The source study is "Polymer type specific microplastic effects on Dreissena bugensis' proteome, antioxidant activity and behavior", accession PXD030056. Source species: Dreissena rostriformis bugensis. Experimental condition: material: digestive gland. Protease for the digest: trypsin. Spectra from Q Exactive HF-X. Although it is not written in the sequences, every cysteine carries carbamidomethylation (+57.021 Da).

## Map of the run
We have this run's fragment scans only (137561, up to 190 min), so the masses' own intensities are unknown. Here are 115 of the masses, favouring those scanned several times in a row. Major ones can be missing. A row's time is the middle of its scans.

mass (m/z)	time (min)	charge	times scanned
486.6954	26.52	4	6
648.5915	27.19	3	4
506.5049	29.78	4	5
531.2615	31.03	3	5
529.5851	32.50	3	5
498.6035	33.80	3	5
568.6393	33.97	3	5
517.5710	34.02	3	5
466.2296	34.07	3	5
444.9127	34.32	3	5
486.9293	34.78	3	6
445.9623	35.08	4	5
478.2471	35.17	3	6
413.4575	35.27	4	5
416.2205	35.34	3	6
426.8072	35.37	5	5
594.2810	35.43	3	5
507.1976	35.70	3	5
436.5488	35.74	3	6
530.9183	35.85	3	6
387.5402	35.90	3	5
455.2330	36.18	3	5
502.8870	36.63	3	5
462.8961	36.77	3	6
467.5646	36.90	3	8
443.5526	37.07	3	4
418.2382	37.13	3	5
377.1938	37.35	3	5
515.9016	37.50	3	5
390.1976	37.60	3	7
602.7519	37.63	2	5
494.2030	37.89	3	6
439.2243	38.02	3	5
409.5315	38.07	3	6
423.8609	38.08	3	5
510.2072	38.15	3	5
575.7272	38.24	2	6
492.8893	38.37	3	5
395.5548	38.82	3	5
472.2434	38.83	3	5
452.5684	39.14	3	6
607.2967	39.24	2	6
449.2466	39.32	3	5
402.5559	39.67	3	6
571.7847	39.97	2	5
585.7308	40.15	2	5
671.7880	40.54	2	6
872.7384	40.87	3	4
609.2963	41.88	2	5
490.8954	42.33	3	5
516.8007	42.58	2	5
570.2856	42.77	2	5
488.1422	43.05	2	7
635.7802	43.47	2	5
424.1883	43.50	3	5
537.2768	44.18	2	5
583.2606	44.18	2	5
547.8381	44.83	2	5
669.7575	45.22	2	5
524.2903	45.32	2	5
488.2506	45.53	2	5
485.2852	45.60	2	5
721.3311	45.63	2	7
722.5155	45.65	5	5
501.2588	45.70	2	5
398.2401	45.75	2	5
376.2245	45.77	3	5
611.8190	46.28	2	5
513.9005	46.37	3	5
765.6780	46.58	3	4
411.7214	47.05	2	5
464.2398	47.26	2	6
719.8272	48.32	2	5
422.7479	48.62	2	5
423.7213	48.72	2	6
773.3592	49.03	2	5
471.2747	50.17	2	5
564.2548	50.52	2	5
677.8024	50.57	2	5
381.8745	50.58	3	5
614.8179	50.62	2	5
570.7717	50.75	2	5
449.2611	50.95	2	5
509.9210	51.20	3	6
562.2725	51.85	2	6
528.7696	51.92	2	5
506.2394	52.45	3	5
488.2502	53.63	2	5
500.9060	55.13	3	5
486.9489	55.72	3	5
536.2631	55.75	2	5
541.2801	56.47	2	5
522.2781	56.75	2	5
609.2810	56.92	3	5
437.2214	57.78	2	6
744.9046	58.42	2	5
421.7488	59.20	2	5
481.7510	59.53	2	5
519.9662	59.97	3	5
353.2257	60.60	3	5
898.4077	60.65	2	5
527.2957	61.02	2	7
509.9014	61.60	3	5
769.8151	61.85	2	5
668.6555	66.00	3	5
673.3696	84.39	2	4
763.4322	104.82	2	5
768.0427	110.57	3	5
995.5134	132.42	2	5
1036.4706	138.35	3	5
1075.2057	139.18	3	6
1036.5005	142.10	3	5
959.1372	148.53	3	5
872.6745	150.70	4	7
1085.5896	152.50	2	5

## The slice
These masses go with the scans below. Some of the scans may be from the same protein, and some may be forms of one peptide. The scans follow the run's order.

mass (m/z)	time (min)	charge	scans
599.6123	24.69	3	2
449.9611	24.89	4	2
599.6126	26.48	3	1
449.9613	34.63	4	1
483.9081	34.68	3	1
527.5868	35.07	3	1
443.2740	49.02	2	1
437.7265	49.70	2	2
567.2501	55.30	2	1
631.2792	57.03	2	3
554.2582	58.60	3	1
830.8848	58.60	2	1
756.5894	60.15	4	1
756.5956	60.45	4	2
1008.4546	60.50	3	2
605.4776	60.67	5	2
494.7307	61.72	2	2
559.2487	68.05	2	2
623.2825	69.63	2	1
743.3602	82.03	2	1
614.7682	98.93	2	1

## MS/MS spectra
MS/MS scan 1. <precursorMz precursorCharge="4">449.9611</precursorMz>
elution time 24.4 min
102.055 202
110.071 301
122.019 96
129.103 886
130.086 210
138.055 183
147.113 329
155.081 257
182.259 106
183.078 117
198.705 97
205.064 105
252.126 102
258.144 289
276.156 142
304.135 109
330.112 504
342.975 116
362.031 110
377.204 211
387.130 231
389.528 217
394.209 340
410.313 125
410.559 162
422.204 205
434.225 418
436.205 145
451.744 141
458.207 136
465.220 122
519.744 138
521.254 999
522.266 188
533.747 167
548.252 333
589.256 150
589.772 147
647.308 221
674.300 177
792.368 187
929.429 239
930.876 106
Interpretation: EAM[Oxidation]GVVQHHDGVSGTEK
Posterior probability: 99%
Source protein: alpha-mannosidase (DPMN_035724, A0A9D4M9P2, Dreissena polymorpha)
Fragment assignments: 102.055 a1+; 110.071 immonium H; 129.103 y1-H2O+; 130.086 y1-NH3+; 147.113 y1+; 183.078 b2-H2O+; 205.064 int(M[Oxidation]G); 252.126 y5-H2O++; 258.144 y2-H2O+; 276.156 y2+; 330.112 b3-H2O+; 377.204 y3+; 387.130 b4-H2O+; 434.225 y4+; 465.220 y9++; 521.254 y5+; 533.747 y10++; 589.256 b11++; 647.308 y12++; 792.368 y8+; 929.429 y9+

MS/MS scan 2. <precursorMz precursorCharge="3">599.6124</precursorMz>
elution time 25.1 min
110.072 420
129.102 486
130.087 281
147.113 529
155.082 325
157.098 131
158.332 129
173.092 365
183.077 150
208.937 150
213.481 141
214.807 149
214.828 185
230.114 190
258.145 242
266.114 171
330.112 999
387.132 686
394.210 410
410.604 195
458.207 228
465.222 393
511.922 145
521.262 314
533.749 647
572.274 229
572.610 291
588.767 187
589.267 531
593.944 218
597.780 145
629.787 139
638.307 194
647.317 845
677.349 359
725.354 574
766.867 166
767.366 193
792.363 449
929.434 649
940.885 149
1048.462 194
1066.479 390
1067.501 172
The same neutral mass as scan 1, in a different charge state. Shared peaks include scan 1's b11++, y1+, y5+, y8+, y9+, y9++, y10++ and y12++.
Interpretation: EAM[Oxidation]GVVQHHDGVSGTEK
Posterior probability: 99%
Source protein: alpha-mannosidase (DPMN_035724, A0A9D4M9P2, Dreissena polymorpha)
Fragment assignments: 110.072 immonium H; 129.102 y1-H2O+; 130.087 y1-NH3+; 147.113 y1+; 157.098 int(GV); 173.092 a2+; 183.077 b2-H2O+; 258.145 y2-H2O+; 330.112 b3-H2O+; 387.132 b4-H2O+; 465.222 y9++; 521.262 y5+; 533.749 y10++; 588.767 y11-H2O++; 589.267 b11++; 593.944 precursor-NH3+++; 597.780 y11++; 629.787 b12-H2O++; 638.307 y12-H2O++; 647.317 y12++; 677.349 y7+; 725.354 y14++; 792.363 y8+; 929.434 y9+; 1048.462 y10-H2O+; 1066.479 y10+

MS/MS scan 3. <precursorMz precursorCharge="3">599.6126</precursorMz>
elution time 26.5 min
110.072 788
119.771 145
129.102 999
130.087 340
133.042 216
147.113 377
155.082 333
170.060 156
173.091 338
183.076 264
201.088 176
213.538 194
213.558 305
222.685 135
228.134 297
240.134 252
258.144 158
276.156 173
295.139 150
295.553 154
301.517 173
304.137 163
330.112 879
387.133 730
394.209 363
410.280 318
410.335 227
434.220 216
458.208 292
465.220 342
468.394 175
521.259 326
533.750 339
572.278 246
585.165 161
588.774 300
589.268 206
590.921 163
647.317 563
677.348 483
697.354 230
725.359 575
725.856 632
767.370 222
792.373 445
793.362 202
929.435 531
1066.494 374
Same precursor as scan 2. The peaks in common include that scan's y7+, y8+, y9+, y9++, y10+, y10++, y12++ and y14++.
Interpretation: EAM[Oxidation]GVVQHHDGVSGTEK
Posterior probability: 99%
Source protein: alpha-mannosidase (DPMN_035724, A0A9D4M9P2, Dreissena polymorpha)
Fragment assignments: 110.072 immonium H; 129.102 y1-H2O+; 130.087 y1-NH3+; 147.113 y1+; 173.091 a2+; 183.076 b2-H2O+; 201.088 b2+; 228.134 int(VQ); 258.144 y2-H2O+; 276.156 y2+; 330.112 b3-H2O+; 387.133 b4-H2O+; 465.220 y9++; 521.259 y5+; 533.750 y10++; 588.774 y11-H2O++; 589.268 y11-NH3++; 647.317 y12++; 677.348 y7+; 725.359 y14++; 725.856 y14++ isotope; 792.373 y8+; 929.435 y9+; 1066.494 y10+

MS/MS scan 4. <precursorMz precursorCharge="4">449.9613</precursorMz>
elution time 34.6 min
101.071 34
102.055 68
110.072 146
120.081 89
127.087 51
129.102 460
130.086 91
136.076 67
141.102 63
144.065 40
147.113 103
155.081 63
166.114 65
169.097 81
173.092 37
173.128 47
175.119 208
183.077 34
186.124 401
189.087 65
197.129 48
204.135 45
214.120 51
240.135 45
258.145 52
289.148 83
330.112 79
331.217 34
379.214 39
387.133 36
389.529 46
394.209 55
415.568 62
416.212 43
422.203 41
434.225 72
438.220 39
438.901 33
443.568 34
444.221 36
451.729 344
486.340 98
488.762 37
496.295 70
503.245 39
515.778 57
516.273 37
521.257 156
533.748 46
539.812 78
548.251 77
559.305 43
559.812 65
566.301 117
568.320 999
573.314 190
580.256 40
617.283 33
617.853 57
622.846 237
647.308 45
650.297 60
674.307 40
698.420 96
Same neutral mass as scan 3, in a different charge state, but 8 min later. Shared peaks include that scan's y1+, y5+, y10++ and y12++.
Interpretation: EAM[Oxidation]GVVQHHDGVSGTEK
Posterior probability: 90%
Source protein: alpha-mannosidase (DPMN_035724, A0A9D4M9P2, Dreissena polymorpha)
Fragment assignments: 101.071 immonium Q; 102.055 a1+; 110.072 immonium H; 129.102 y1-H2O+; 130.086 y1-NH3+; 147.113 y1+; 173.092 a2+; 183.077 b2-H2O+; 258.145 y2-H2O+; 330.112 b3-H2O+; 387.133 b4-H2O+; 416.212 y4-H2O+; 434.225 y4+; 503.245 y5-H2O+; 521.257 y5+; 533.748 y10++; 580.256 b11-H2O++; 647.308 y12++

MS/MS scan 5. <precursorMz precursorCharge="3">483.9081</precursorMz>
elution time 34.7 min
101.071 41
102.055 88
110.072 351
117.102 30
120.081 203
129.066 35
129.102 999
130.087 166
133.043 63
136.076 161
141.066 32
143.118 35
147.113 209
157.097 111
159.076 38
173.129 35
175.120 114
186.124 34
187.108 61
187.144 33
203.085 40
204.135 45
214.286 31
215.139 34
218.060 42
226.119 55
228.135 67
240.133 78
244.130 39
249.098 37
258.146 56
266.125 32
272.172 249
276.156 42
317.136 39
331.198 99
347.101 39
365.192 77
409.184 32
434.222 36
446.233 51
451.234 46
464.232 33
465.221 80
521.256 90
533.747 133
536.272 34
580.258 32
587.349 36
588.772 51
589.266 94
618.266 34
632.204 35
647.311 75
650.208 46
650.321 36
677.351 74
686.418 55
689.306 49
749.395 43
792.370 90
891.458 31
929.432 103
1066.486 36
Compared with scan 1, the neutral mass is about 347.11 Da lighter. The peaks in common include that scan's y2+, y4+, y5+, y8+, y9+, y9++, y10++ and y12++.
Interpretation: GVVQHHDGVSGTEK
Posterior probability: 99%
Source protein: alpha-mannosidase (DPMN_035724, A0A9D4M9P2, Dreissena polymorpha)
Fragment assignments: 101.071 immonium Q; 102.055 immonium E; 110.072 immonium H; 129.102 a2+; 130.087 y1-NH3+; 141.066 int(GT-H2O); 147.113 y1+; 157.097 b2+; 159.076 int(GT); 187.108 int(VS); 226.119 int(GVS-H2O); 228.135 int(VQ); 244.130 int(GVS); 258.146 y2-H2O+; 266.125 int(QH); 276.156 y2+; 365.192 int(VQH); 409.184 int(HDGV); 434.222 y4+; 465.221 y9++; 521.256 y5+; 533.747 y10++; 588.772 y11-H2O++; 589.266 y11-NH3++; 647.311 y12++; 677.351 y7+; 792.370 y8+; 929.432 y9+; 1066.486 y10+

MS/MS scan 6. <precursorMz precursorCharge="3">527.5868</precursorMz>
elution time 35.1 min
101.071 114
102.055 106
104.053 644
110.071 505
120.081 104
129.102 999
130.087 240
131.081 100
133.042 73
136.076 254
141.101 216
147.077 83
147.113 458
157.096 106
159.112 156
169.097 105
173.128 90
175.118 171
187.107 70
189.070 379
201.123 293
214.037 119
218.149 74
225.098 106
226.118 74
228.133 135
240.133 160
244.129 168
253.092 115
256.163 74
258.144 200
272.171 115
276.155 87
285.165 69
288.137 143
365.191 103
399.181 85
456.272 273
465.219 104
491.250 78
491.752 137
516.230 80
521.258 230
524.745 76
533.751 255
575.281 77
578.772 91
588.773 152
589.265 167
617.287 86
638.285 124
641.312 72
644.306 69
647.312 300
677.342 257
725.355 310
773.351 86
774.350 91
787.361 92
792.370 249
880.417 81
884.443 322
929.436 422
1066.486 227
Against scan 5, this peptide measures about 131.04 Da heavier. Recurring here: scan 5's y5+, y7+, y8+, y9+, y9++, y10+, y10++ and y12++. Shifted by that mass: that scan's b2+ to 288.137 (b3+ here).
Interpretation: MGVVQHHDGVSGTEK
Posterior probability: 99%
Source protein: alpha-mannosidase (DPMN_035724, A0A9D4M9P2, Dreissena polymorpha)
Fragment assignments: 101.071 immonium Q; 102.055 immonium E; 104.053 immonium M; 110.071 immonium H; 129.102 y1-H2O+; 130.087 y1-NH3+; 147.113 y1+; 157.096 int(GV); 159.112 int(VS-CO); 169.097 int(VS-H2O); 187.107 int(VS); 189.070 b2+; 225.098 int(HD-CO); 226.118 int(GVS-H2O); 228.133 int(VQ); 244.129 int(GVS); 253.092 int(HD); 256.163 int(GVV); 258.144 y2-H2O+; 276.155 y2+; 288.137 b3+; 365.191 int(VQH); 465.219 y9++; 521.258 y5+; 524.745 y10-H2O++; 533.751 y10++; 588.773 y11-H2O++; 589.265 y11-NH3++; 644.306 b13-H2O++; 647.312 y12++; 677.342 y7+; 725.355 y14++; 774.350 y8-H2O+; 792.370 y8+; 929.436 y9+; 1066.486 y10+

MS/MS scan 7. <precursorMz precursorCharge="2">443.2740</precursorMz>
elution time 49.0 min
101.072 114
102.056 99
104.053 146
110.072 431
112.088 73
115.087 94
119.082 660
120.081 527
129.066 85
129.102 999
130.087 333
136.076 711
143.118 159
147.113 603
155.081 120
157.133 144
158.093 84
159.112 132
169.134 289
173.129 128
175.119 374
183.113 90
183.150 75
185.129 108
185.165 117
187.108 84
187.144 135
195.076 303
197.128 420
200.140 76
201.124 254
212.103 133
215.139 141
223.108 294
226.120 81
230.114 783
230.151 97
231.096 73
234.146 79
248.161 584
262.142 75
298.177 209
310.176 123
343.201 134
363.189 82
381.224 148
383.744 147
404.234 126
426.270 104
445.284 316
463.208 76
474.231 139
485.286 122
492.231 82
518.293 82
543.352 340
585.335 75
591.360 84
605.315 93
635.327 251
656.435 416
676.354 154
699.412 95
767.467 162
Interpretation: TQIVPVTK
Posterior probability: 95%
Source protein: alpha-mannosidase (DPMN_035724, A0A9D4M9P2, Dreissena polymorpha)
Fragment assignments: 101.072 immonium Q; 129.102 y1-H2O+; 130.087 y1-NH3+; 147.113 y1+; 212.103 b2-H2O+; 230.114 b2+; 230.151 y2-H2O+; 248.161 y2+; 298.177 int(PVT); 343.201 b3+; 383.744 y7-H2O++; 426.270 y4-H2O+; 543.352 y5+; 656.435 y6+; 767.467 y7-NH3+

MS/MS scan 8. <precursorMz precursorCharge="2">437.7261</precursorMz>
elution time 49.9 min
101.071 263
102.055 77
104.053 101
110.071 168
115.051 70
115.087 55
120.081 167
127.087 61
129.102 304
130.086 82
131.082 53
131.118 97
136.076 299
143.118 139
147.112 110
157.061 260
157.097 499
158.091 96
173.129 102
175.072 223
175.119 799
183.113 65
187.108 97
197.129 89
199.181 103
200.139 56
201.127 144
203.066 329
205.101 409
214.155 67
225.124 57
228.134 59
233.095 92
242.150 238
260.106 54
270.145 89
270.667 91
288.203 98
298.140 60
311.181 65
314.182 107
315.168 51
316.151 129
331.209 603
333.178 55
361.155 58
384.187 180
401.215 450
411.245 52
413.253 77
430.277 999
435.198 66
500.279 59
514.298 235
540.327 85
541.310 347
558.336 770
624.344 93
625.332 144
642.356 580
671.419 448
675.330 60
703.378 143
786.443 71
Interpretation: TMQIPER
Posterior probability: 99%
Source protein: alpha-mannosidase (DPMN_035724, A0A9D4M9P2, Dreissena polymorpha)
Fragment assignments: 101.071 immonium Q; 102.055 immonium E; 104.053 immonium M; 158.091 y1-NH3+; 175.119 y1+; 205.101 a2+; 233.095 b2+; 361.155 b3+; 384.187 y3-NH3+; 401.215 y3+; 514.298 y4+; 624.344 y5-H2O+; 625.332 y5-NH3+; 642.356 y5+
Probable second peptide in the scan: SDLQVGVR (2+, m/z 437.24): 203.066 b2+; 316.151 b3+; 331.209 y3+; 430.277 y4+; 558.336 y5+; 671.419 y6+; 786.443 y7+

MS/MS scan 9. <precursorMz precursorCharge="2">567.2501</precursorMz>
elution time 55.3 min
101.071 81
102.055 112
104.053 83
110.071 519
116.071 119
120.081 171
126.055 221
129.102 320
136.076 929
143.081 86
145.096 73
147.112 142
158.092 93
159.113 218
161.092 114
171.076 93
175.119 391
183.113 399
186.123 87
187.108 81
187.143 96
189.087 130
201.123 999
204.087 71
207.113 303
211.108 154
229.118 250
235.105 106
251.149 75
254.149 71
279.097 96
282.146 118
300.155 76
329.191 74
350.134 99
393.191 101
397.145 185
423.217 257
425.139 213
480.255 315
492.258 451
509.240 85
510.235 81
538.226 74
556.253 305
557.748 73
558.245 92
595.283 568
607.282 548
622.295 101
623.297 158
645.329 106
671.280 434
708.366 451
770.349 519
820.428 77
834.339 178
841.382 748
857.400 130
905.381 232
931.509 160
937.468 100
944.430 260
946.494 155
Interpretation: EVAYDYAM[Oxidation]R
Posterior probability: 99%
Source protein: alpha-mannosidase (DPMN_035724, A0A9D4M9P2, Dreissena polymorpha)
Fragment assignments: 102.055 a1+; 104.053 immonium M; 136.076 immonium Y; 158.092 y1-NH3+; 175.119 y1+; 201.123 a2+; 211.108 b2-H2O+; 229.118 b2+; 282.146 b3-H2O+; 300.155 b3+; 329.191 y3-CH4SO+; 350.134 int(AYD); 393.191 y3+; 492.258 y4-CH4SO+; 556.253 y4+; 558.245 precursor-H2O++; 607.282 y5-CH4SO+; 671.280 y5+; 770.349 y6-CH4SO+; 834.339 y6+; 841.382 y7-CH4SO+; 905.381 y7+

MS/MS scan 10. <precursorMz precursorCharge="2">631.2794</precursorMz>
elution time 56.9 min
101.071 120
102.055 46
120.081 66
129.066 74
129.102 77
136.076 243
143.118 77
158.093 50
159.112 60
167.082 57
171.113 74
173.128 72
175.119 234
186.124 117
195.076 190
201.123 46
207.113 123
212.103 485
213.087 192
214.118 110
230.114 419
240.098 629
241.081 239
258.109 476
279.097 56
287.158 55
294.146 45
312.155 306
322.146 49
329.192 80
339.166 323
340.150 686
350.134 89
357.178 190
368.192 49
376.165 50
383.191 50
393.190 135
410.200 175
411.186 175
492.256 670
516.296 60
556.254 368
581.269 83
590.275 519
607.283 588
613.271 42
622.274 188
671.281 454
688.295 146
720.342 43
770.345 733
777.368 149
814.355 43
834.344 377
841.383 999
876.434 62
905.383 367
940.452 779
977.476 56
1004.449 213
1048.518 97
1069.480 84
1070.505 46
Against scan 9, the neutral mass is about 128.06 Da heavier. Shared peaks include that scan's y1+, y3+, y4+, y5+, y6+ and y7+. Moved by the same mass: scan 9's b2+ to 357.178 (b3+ here).
Interpretation: QEVAYDYAM[Oxidation]R
Posterior probability: 99%
Source protein: alpha-mannosidase (DPMN_035724, A0A9D4M9P2, Dreissena polymorpha)
Fragment assignments: 101.071 a1+; 102.055 immonium E; 136.076 immonium Y; 143.118 int(VA-CO); 158.093 y1-NH3+; 171.113 int(VA); 175.119 y1+; 230.114 a2+; 240.098 b2-H2O+; 241.081 b2-NH3+; 258.109 b2+; 279.097 int(YD); 329.192 y3-CH4SO+; 339.166 b3-H2O+; 340.150 b3-NH3+; 350.134 int(AYD); 357.178 b3+; 376.165 y3-NH3+; 393.190 y3+; 410.200 b4-H2O+; 411.186 b4-NH3+; 492.256 y4-CH4SO+; 556.254 y4+; 607.283 y5-CH4SO+; 622.274 precursor-H2O++; 671.281 y5+; 688.295 b6-H2O+; 770.345 y6-CH4SO+; 834.344 y6+; 841.383 y7-CH4SO+; 905.383 y7+; 940.452 y8-CH4SO+; 1004.449 y8+

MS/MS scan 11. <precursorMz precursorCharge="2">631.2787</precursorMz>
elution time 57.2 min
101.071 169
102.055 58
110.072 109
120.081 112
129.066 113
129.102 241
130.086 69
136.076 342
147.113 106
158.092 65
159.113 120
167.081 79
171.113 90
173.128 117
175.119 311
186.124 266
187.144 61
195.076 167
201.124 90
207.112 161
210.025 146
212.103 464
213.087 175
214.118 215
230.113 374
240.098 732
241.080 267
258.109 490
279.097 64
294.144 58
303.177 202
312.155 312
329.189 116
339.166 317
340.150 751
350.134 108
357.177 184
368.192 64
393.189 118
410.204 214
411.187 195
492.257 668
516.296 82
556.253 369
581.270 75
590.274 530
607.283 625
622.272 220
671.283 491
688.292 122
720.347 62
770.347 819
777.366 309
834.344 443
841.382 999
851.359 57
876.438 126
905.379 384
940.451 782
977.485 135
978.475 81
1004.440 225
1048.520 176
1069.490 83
Same precursor as scan 10 and at about the same time. The peaks in common include scan 10's b3+, y1+, y3+, y4+, y5+, y6+, y7+ and y8+.
Interpretation: QEVAYDYAM[Oxidation]R
Posterior probability: 99%
Source protein: alpha-mannosidase (DPMN_035724, A0A9D4M9P2, Dreissena polymorpha)
Fragment assignments: 101.071 a1+; 102.055 immonium E; 136.076 immonium Y; 158.092 y1-NH3+; 171.113 int(VA); 175.119 y1+; 230.113 a2+; 240.098 b2-H2O+; 241.080 b2-NH3+; 258.109 b2+; 279.097 int(YD); 339.166 b3-H2O+; 340.150 b3-NH3+; 350.134 int(AYD); 357.177 b3+; 393.189 y3+; 410.204 b4-H2O+; 411.187 b4-NH3+; 492.257 y4-CH4SO+; 556.253 y4+; 607.283 y5-CH4SO+; 622.272 precursor-H2O++; 671.283 y5+; 688.292 b6-H2O+; 770.347 y6-CH4SO+; 834.344 y6+; 841.382 y7-CH4SO+; 851.359 b7-H2O+; 905.379 y7+; 940.451 y8-CH4SO+; 1004.440 y8+; 1069.490 y9-CH4SO+

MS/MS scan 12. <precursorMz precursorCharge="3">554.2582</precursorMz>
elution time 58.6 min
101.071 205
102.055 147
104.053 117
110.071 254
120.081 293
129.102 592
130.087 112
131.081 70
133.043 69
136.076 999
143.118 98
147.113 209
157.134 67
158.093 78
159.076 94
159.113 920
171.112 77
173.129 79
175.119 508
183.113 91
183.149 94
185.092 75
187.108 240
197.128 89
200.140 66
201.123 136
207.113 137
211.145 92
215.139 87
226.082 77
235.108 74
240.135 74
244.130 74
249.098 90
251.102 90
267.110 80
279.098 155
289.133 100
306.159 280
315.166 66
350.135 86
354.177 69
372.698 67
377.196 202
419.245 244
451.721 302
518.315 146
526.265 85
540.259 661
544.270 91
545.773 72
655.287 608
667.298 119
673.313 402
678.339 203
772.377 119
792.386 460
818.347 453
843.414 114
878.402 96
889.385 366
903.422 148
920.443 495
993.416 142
Interpretation: GTEKQEVAYDYAMR
Posterior probability: 99%
Source protein: alpha-mannosidase (DPMN_035724, A0A9D4M9P2, Dreissena polymorpha)
Fragment assignments: 101.071 immonium Q; 102.055 immonium E; 104.053 immonium M; 131.081 a2+; 136.076 immonium Y; 143.118 int(VA-CO); 158.093 y1-NH3+; 159.076 b2+; 171.112 int(VA); 175.119 y1+; 207.113 int(AY-CO); 235.108 int(AY); 251.102 int(YD-CO); 279.098 int(YD); 289.133 y2-NH3+; 306.159 y2+; 350.135 int(AYD); 377.196 y3+; 526.265 b5-H2O+; 540.259 y4+; 544.270 b5+; 655.287 y5+; 673.313 b6+; 772.377 b7+; 818.347 y6+; 843.414 b8+; 889.385 y7+

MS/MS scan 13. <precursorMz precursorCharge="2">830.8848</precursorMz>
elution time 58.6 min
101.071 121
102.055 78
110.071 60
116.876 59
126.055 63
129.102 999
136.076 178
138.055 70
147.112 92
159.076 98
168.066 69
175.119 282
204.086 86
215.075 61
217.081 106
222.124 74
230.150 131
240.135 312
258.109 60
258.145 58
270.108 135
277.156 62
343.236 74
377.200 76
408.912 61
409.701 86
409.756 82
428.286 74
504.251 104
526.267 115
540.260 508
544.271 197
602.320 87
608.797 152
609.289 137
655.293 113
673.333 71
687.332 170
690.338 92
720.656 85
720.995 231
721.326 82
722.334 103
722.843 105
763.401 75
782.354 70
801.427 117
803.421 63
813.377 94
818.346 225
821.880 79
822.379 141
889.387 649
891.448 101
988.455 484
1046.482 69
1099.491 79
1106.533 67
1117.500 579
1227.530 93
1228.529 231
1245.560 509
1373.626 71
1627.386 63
The same neutral mass as scan 12, at another charge and at about the same time. The peaks in common include scan 12's b2+, b5+, y1+, y3+, y4+, y5+, y6+ and y7+.
Interpretation: GTEKQEVAYDYAMR
Posterior probability: 99%
Source protein: alpha-mannosidase (DPMN_035724, A0A9D4M9P2, Dreissena polymorpha)
Fragment assignments: 101.071 immonium Q; 102.055 immonium E; 136.076 immonium Y; 159.076 b2+; 175.119 y1+; 230.150 int(EK-CO); 240.135 int(EK-H2O); 258.109 int(QE); 258.145 int(EK); 270.108 b3-H2O+; 377.200 y3+; 526.267 b5-H2O+; 540.260 y4+; 544.271 b5+; 655.293 y5+; 687.332 y11++; 818.346 y6+; 821.880 precursor-H2O++; 822.379 precursor-NH3++; 889.387 y7+; 988.455 y8+; 1099.491 y9-H2O+; 1117.500 y9+; 1228.529 y10-NH3+; 1245.560 y10+

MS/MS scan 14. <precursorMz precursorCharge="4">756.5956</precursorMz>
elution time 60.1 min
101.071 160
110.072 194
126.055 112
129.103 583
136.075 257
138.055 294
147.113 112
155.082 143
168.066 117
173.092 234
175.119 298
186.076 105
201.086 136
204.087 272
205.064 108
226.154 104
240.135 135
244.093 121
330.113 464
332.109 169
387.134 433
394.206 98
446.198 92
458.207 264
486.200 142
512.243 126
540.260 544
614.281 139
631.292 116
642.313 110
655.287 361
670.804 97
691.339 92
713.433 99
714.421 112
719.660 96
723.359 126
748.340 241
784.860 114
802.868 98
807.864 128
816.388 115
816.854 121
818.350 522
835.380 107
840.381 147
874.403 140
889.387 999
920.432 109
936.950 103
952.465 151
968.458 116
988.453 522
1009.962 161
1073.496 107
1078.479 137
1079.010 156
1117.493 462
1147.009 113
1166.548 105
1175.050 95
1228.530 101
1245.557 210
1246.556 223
Compared with scan 3, the neutral mass is about 1226.54 Da heavier. Shared peaks include that scan's b2+. Shifted by that mass, divided by the ion's charge: that scan's y9++ to 1078.479 (y19++ here), y10++ to 1147.009 (y20++ here).
Interpretation: EAM[Oxidation]GVVQHHDGVSGTEKQEVAYDYAMR
Posterior probability: 99%
Source protein: alpha-mannosidase (DPMN_035724, A0A9D4M9P2, Dreissena polymorpha)
Fragment assignments: 101.071 immonium Q; 110.072 immonium H; 136.075 immonium Y; 173.092 a2+; 175.119 y1+; 201.086 b2+; 205.064 int(M[Oxidation]G); 330.113 b3-H2O+; 387.134 b4-H2O+; 486.200 b5-H2O+; 540.260 y4+; 614.281 y10-H2O++; 655.287 y5+; 816.854 b16-H2O++; 818.350 y6+; 874.403 y15++; 889.387 y7+; 988.453 y8+; 1009.962 y18++; 1078.479 y19++; 1117.493 y9+; 1147.009 y20++; 1228.530 y10-NH3+; 1245.557 y10+; 1246.556 y10+ isotope

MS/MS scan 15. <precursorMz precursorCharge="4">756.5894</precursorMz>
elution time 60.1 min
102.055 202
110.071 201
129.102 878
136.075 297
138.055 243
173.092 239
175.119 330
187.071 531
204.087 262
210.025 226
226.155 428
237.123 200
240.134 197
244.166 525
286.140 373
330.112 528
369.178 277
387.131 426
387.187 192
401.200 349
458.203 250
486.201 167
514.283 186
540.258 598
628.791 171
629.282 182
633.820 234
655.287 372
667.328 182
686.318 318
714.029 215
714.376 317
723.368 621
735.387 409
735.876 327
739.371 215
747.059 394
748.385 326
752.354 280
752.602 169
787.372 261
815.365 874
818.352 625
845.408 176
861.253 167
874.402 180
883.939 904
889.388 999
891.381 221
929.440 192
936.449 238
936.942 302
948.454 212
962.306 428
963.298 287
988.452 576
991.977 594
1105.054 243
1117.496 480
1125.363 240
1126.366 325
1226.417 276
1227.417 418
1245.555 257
Same precursor as scan 14 and at about the same time. Recurring here: that scan's y4+, y5+, y6+, y7+, y8+, y9+, y10+ and y15++.
Interpretation: EAM[Oxidation]GVVQHHDGVSGTEKQEVAYDYAMR
Posterior probability: 90%
Source protein: alpha-mannosidase (DPMN_035724, A0A9D4M9P2, Dreissena polymorpha)
Fragment assignments: 102.055 a1+; 110.071 immonium H; 136.075 immonium Y; 173.092 a2+; 175.119 y1+; 330.112 b3-H2O+; 387.131 b4-H2O+; 486.201 b5-H2O+; 540.258 y4+; 655.287 y5+; 818.352 y6+; 874.402 y15++; 889.388 y7+; 988.452 y8+; 1117.496 y9+; 1245.555 y10+

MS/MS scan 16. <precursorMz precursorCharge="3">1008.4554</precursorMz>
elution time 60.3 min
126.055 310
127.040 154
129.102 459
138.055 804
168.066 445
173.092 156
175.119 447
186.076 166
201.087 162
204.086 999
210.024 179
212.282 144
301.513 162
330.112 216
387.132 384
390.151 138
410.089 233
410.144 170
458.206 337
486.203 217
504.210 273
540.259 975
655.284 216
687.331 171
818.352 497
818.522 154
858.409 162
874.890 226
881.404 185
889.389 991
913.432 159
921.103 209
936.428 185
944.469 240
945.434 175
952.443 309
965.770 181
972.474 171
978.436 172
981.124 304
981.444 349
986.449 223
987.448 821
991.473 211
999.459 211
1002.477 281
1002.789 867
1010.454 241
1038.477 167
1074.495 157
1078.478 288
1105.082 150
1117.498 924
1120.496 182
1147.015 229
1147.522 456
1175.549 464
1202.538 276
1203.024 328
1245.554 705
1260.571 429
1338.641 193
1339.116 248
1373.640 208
The same neutral mass as scan 14, at another charge and at about the same time. Recurring here: that scan's y4+, y5+, y6+, y7+, y9+, y10+, y19++ and y20++.
Interpretation: EAM[Oxidation]GVVQHHDGVSGTEKQEVAYDYAMR
Posterior probability: 99%
Source protein: alpha-mannosidase (DPMN_035724, A0A9D4M9P2, Dreissena polymorpha)
Fragment assignments: 173.092 a2+; 175.119 y1+; 201.087 b2+; 330.112 b3-H2O+; 387.132 b4-H2O+; 390.151 int(HHD); 486.203 b5-H2O+; 504.210 b5+; 540.259 y4+; 655.284 y5+; 687.331 y11++; 818.352 y6+; 881.404 b17-NH3++; 889.389 y7+; 945.434 b18-NH3++; 952.443 y17++; 987.448 b9-H2O+; 1002.789 precursor-NH3+++; 1078.478 y19++; 1117.498 y9+; 1120.496 b10+; 1147.015 y20++; 1147.522 y20++ isotope; 1202.538 y21-NH3++; 1245.554 y10+; 1260.571 y22++; 1338.641 y24++; 1373.640 y11+

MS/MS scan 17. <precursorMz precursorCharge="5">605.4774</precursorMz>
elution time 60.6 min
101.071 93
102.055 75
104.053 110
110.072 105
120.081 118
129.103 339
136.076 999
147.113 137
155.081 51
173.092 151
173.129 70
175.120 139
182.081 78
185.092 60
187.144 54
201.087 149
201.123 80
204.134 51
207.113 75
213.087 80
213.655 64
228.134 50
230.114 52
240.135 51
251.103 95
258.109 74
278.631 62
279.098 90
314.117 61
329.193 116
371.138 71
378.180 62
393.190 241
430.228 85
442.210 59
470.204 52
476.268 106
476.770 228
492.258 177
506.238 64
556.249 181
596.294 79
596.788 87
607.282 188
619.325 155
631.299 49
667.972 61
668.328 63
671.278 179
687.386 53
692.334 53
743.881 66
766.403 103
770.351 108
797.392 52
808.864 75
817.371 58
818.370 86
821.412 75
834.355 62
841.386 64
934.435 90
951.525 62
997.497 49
Against scan 10, the neutral mass is about 1761.81 Da heavier. Shared peaks include that scan's y1+, y3+, y4+, y5+ and y6+.
Interpretation: EAMGVVQHHDGVSGTEKQEVAYDYAM[Oxidation]R
Posterior probability: 90%
Source protein: alpha-mannosidase (DPMN_035724, A0A9D4M9P2, Dreissena polymorpha)
Fragment assignments: 101.071 immonium Q; 102.055 a1+; 104.053 immonium M; 110.072 immonium H; 136.076 immonium Y; 173.092 a2+; 175.120 y1+; 201.087 b2+; 228.134 int(VQ); 230.114 int(QE-CO); 251.103 int(YD-CO); 258.109 int(QE); 278.631 y4++; 279.098 int(YD); 314.117 b3-H2O+; 329.193 y3-CH4SO+; 371.138 b4-H2O+; 393.190 y3+; 470.204 b5-H2O+; 492.258 y4-CH4SO+; 556.249 y4+; 607.282 y5-CH4SO+; 671.278 y5+; 770.351 y20+++; 808.864 b16-H2O++; 834.355 y6+; 841.386 y7-CH4SO+

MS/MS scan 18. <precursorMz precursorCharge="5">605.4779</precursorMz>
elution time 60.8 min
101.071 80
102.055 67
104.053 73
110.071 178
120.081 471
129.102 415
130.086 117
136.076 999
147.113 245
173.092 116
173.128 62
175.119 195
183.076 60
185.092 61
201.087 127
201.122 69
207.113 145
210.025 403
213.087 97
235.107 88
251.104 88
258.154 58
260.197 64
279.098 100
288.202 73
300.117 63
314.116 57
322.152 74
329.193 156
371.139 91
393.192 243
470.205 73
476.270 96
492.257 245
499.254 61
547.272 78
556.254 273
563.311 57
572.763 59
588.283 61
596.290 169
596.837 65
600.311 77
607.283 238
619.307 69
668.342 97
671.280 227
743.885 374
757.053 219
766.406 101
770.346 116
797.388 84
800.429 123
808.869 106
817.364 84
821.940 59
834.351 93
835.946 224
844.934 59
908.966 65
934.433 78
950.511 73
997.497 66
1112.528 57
The same precursor as scan 17 and at about the same time. Shared peaks include scan 17's b2+, y1+, y3+, y4+, y5+, y6+ and y20+++.
Interpretation: EAMGVVQHHDGVSGTEKQEVAYDYAM[Oxidation]R
Posterior probability: 90%
Source protein: alpha-mannosidase (DPMN_035724, A0A9D4M9P2, Dreissena polymorpha)
Fragment assignments: 101.071 immonium Q; 102.055 a1+; 104.053 immonium M; 110.071 immonium H; 136.076 immonium Y; 173.092 a2+; 175.119 y1+; 183.076 b2-H2O+; 201.087 b2+; 258.154 y2-CH4SO+; 314.116 b3-H2O+; 322.152 y2+; 329.193 y3-CH4SO+; 371.139 b4-H2O+; 393.192 y3+; 470.205 b5-H2O+; 492.257 y4-CH4SO+; 556.254 y4+; 588.283 b17+++; 607.283 y5-CH4SO+; 671.280 y5+; 770.346 y20+++; 834.351 y6+

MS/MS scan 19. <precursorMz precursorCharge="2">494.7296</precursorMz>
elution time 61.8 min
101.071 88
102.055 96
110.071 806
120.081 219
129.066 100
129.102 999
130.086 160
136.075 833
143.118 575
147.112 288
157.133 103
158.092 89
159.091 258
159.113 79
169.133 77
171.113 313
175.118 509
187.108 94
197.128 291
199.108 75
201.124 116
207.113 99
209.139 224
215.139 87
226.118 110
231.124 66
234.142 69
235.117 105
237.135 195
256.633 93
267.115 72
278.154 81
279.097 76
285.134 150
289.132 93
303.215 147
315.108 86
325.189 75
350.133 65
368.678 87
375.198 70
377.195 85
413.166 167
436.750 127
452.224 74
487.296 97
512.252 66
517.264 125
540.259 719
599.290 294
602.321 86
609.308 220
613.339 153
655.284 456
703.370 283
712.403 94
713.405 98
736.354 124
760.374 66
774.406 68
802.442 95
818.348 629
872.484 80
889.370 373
Compared with scan 12, this peptide measures about 672.31 Da lighter. Recurring here: that scan's y1+, y3+, y4+, y5+ and y6+. Moved by the same mass: scan 12's b8+ to 171.113 (b2+ here).
Interpretation: VAYDYAMR
Posterior probability: 99%
Source protein: alpha-mannosidase (DPMN_035724, A0A9D4M9P2, Dreissena polymorpha)
Fragment assignments: 136.075 immonium Y; 143.118 a2+; 158.092 y1-NH3+; 171.113 b2+; 175.118 y1+; 289.132 y2-NH3+; 350.133 int(AYD); 377.195 y3+; 540.259 y4+; 655.284 y5+; 818.348 y6+

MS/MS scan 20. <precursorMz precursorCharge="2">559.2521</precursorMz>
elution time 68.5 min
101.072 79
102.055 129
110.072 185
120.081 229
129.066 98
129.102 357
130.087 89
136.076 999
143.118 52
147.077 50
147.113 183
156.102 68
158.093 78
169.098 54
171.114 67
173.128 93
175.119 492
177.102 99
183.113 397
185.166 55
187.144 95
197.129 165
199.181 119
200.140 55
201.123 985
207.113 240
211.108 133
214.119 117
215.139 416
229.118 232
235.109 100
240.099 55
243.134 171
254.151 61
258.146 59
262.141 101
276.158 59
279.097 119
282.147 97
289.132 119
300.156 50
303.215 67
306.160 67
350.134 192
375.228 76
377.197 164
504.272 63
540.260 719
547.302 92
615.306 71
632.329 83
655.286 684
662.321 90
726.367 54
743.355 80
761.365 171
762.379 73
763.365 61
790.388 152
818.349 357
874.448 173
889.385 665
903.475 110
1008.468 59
Compared with scan 9, the neutral mass is about 16.00 Da lighter. Recurring here: scan 9's b2+, b3+ and y1+. Shifted by that mass: that scan's y3+ to 377.197, y4+ to 540.260, y5+ to 655.286, y6+ to 818.349, y7+ to 889.385.
Interpretation: EVAYDYAMR
Posterior probability: 99%
Source protein: alpha-mannosidase (DPMN_035724, A0A9D4M9P2, Dreissena polymorpha)
Fragment assignments: 102.055 a1+; 136.076 immonium Y; 143.118 int(VA-CO); 158.093 y1-NH3+; 171.114 int(VA); 175.119 y1+; 201.123 a2+; 207.113 int(AY-CO); 211.108 b2-H2O+; 229.118 b2+; 235.109 int(AY); 279.097 int(YD); 282.147 b3-H2O+; 289.132 y2-NH3+; 300.156 b3+; 306.160 y2+; 350.134 int(AYD); 377.197 y3+; 540.260 y4+; 655.286 y5+; 818.349 y6+; 889.385 y7+

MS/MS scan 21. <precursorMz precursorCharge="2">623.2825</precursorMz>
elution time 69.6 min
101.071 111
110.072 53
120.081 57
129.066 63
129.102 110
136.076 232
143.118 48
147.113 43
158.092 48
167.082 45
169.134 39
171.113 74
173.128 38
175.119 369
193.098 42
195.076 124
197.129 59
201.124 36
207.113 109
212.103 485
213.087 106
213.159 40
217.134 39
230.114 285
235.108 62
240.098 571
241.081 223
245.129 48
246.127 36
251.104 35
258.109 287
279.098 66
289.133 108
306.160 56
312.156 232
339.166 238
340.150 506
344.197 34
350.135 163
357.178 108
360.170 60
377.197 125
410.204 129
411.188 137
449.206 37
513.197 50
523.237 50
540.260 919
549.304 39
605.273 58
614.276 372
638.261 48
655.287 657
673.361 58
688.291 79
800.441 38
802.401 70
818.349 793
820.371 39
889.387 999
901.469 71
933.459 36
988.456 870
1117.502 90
Compared with scan 11, the neutral mass is about 15.99 Da lighter. The peaks in common include scan 11's b2+, b3+ and y1+. Shifted by that mass: scan 11's y3+ to 377.197, y4+ to 540.260, y5+ to 655.287, y6+ to 818.349, y7+ to 889.387.
Interpretation: QEVAYDYAMR
Posterior probability: 99%
Source protein: alpha-mannosidase (DPMN_035724, A0A9D4M9P2, Dreissena polymorpha)
Fragment assignments: 101.071 a1+; 136.076 immonium Y; 143.118 int(VA-CO); 158.092 y1-NH3+; 171.113 int(VA); 175.119 y1+; 207.113 int(AY-CO); 230.114 a2+; 235.108 int(AY); 240.098 b2-H2O+; 241.081 b2-NH3+; 251.104 int(YD-CO); 258.109 b2+; 279.098 int(YD); 289.133 y2-NH3+; 306.160 y2+; 339.166 b3-H2O+; 340.150 b3-NH3+; 350.135 int(AYD); 357.178 b3+; 360.170 y3-NH3+; 377.197 y3+; 410.204 b4-H2O+; 411.188 b4-NH3+; 449.206 int(VAYD); 513.197 int(AYDY); 523.237 y4-NH3+; 540.260 y4+; 614.276 precursor-H2O++; 638.261 y5-NH3+; 655.287 y5+; 688.291 b6-H2O+; 818.349 y6+; 889.387 y7+; 988.456 y8+; 1117.502 y9+

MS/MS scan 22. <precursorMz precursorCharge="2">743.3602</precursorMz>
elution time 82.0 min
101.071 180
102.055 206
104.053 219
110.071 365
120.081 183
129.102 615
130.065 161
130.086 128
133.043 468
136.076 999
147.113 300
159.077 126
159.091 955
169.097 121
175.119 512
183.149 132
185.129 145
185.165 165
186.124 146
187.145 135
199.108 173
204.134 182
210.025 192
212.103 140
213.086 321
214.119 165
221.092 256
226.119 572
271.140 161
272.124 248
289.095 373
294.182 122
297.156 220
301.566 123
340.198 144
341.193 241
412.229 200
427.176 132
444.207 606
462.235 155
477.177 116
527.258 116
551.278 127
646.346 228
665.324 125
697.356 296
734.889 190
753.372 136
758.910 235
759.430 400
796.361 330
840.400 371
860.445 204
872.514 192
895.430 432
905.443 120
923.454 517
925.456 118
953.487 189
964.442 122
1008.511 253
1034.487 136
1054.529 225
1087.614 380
Interpretation: TACQKVMNDAFAK at M+2
Posterior probability: 75%
Source protein: alpha-mannosidase (DPMN_035724, A0A9D4M9P2, Dreissena polymorpha), if the peptide is right
Fragment assignments: 101.071 immonium Q; 104.053 immonium M; 120.081 immonium F; 129.102 y1-H2O+; 130.086 y1-NH3+; 133.043 immonium C(cam); 147.113 y1+; 551.278 y5+; 665.324 y6+; 796.361 y7+; 895.430 y8+

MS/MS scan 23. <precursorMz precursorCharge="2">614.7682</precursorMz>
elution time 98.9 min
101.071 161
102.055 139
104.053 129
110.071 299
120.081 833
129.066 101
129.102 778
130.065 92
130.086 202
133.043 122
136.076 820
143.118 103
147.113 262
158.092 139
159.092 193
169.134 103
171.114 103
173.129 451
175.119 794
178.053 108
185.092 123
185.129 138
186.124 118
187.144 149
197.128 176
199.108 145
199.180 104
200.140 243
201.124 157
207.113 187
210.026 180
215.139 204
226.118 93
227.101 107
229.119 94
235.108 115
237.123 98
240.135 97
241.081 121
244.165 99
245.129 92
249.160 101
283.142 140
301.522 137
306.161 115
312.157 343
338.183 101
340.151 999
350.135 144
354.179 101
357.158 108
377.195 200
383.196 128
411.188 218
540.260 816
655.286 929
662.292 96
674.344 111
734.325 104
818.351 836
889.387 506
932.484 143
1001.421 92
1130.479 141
Relative to scan 21, this peptide measures about 17.03 Da lighter. The peaks in common include scan 21's y1+, y2+, y3+, y4+, y5+, y6+ and y7+. Shifted by that mass: that scan's b2+ to 241.081, b3+ to 340.151.
Interpretation: [Gln->pyro-Glu]-QEVAYDYAMR
Posterior probability: 99%
Source protein: alpha-mannosidase (DPMN_035724, A0A9D4M9P2, Dreissena polymorpha)
Fragment assignments: 101.071 immonium Q; 102.055 immonium E; 104.053 immonium M; 136.076 immonium Y; 143.118 int(VA-CO); 158.092 y1-NH3+; 171.114 int(VA); 175.119 y1+; 201.124 int(EV-CO); 207.113 int(AY-CO); 229.119 int(EV); 235.108 int(AY); 241.081 b2+; 306.161 y2+; 312.157 a3+; 340.151 b3+; 350.135 int(AYD); 377.195 y3+; 411.188 b4+; 540.260 y4+; 655.286 y5+; 818.351 y6+; 889.387 y7+

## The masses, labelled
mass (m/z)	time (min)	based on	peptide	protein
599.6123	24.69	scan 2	EAM[Oxidation]GVVQHHDGVSGTEK	alpha-mannosidase (A0A9D4M9P2)
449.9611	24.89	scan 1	EAM[Oxidation]GVVQHHDGVSGTEK	alpha-mannosidase (A0A9D4M9P2)
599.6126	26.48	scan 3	EAM[Oxidation]GVVQHHDGVSGTEK	alpha-mannosidase (A0A9D4M9P2)
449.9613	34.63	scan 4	EAM[Oxidation]GVVQHHDGVSGTEK	alpha-mannosidase (A0A9D4M9P2)
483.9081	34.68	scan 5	GVVQHHDGVSGTEK	alpha-mannosidase (A0A9D4M9P2)
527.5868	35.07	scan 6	MGVVQHHDGVSGTEK	alpha-mannosidase (A0A9D4M9P2)
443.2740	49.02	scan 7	TQIVPVTK	alpha-mannosidase (A0A9D4M9P2)
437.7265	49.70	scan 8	TMQIPER	alpha-mannosidase (A0A9D4M9P2)
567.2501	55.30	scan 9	EVAYDYAM[Oxidation]R	alpha-mannosidase (A0A9D4M9P2)
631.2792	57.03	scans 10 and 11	QEVAYDYAM[Oxidation]R	alpha-mannosidase (A0A9D4M9P2)
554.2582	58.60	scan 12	GTEKQEVAYDYAMR	alpha-mannosidase (A0A9D4M9P2)
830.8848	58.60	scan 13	GTEKQEVAYDYAMR	alpha-mannosidase (A0A9D4M9P2)
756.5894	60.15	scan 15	EAM[Oxidation]GVVQHHDGVSGTEKQEVAYDYAMR	alpha-mannosidase (A0A9D4M9P2)
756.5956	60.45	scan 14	EAM[Oxidation]GVVQHHDGVSGTEKQEVAYDYAMR	alpha-mannosidase (A0A9D4M9P2)
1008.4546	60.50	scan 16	EAM[Oxidation]GVVQHHDGVSGTEKQEVAYDYAMR	alpha-mannosidase (A0A9D4M9P2)
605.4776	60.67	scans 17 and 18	EAMGVVQHHDGVSGTEKQEVAYDYAM[Oxidation]R	alpha-mannosidase (A0A9D4M9P2)
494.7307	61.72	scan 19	VAYDYAMR	alpha-mannosidase (A0A9D4M9P2)
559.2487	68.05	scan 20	EVAYDYAMR	alpha-mannosidase (A0A9D4M9P2)
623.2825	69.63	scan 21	QEVAYDYAMR	alpha-mannosidase (A0A9D4M9P2)
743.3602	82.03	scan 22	TACQKVMNDAFAK at M+2 (uncertain)	alpha-mannosidase (A0A9D4M9P2), if the peptide is right
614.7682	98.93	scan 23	[Gln->pyro-Glu]-QEVAYDYAMR	alpha-mannosidase (A0A9D4M9P2)

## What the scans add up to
- Scans 1, 2, 3, 4, 5, 6, 7, 8, 9, 10, 11, 12, 13, 14, 15, 16, 17, 18, 19, 20, 21 and 23: 10 peptides of alpha-mannosidase (DPMN_035724, A0A9D4M9P2, Dreissena polymorpha). These scans cover residues 730-756, 843-850 and 852-858 of its 1342 residues. Scan 22 may belong here too.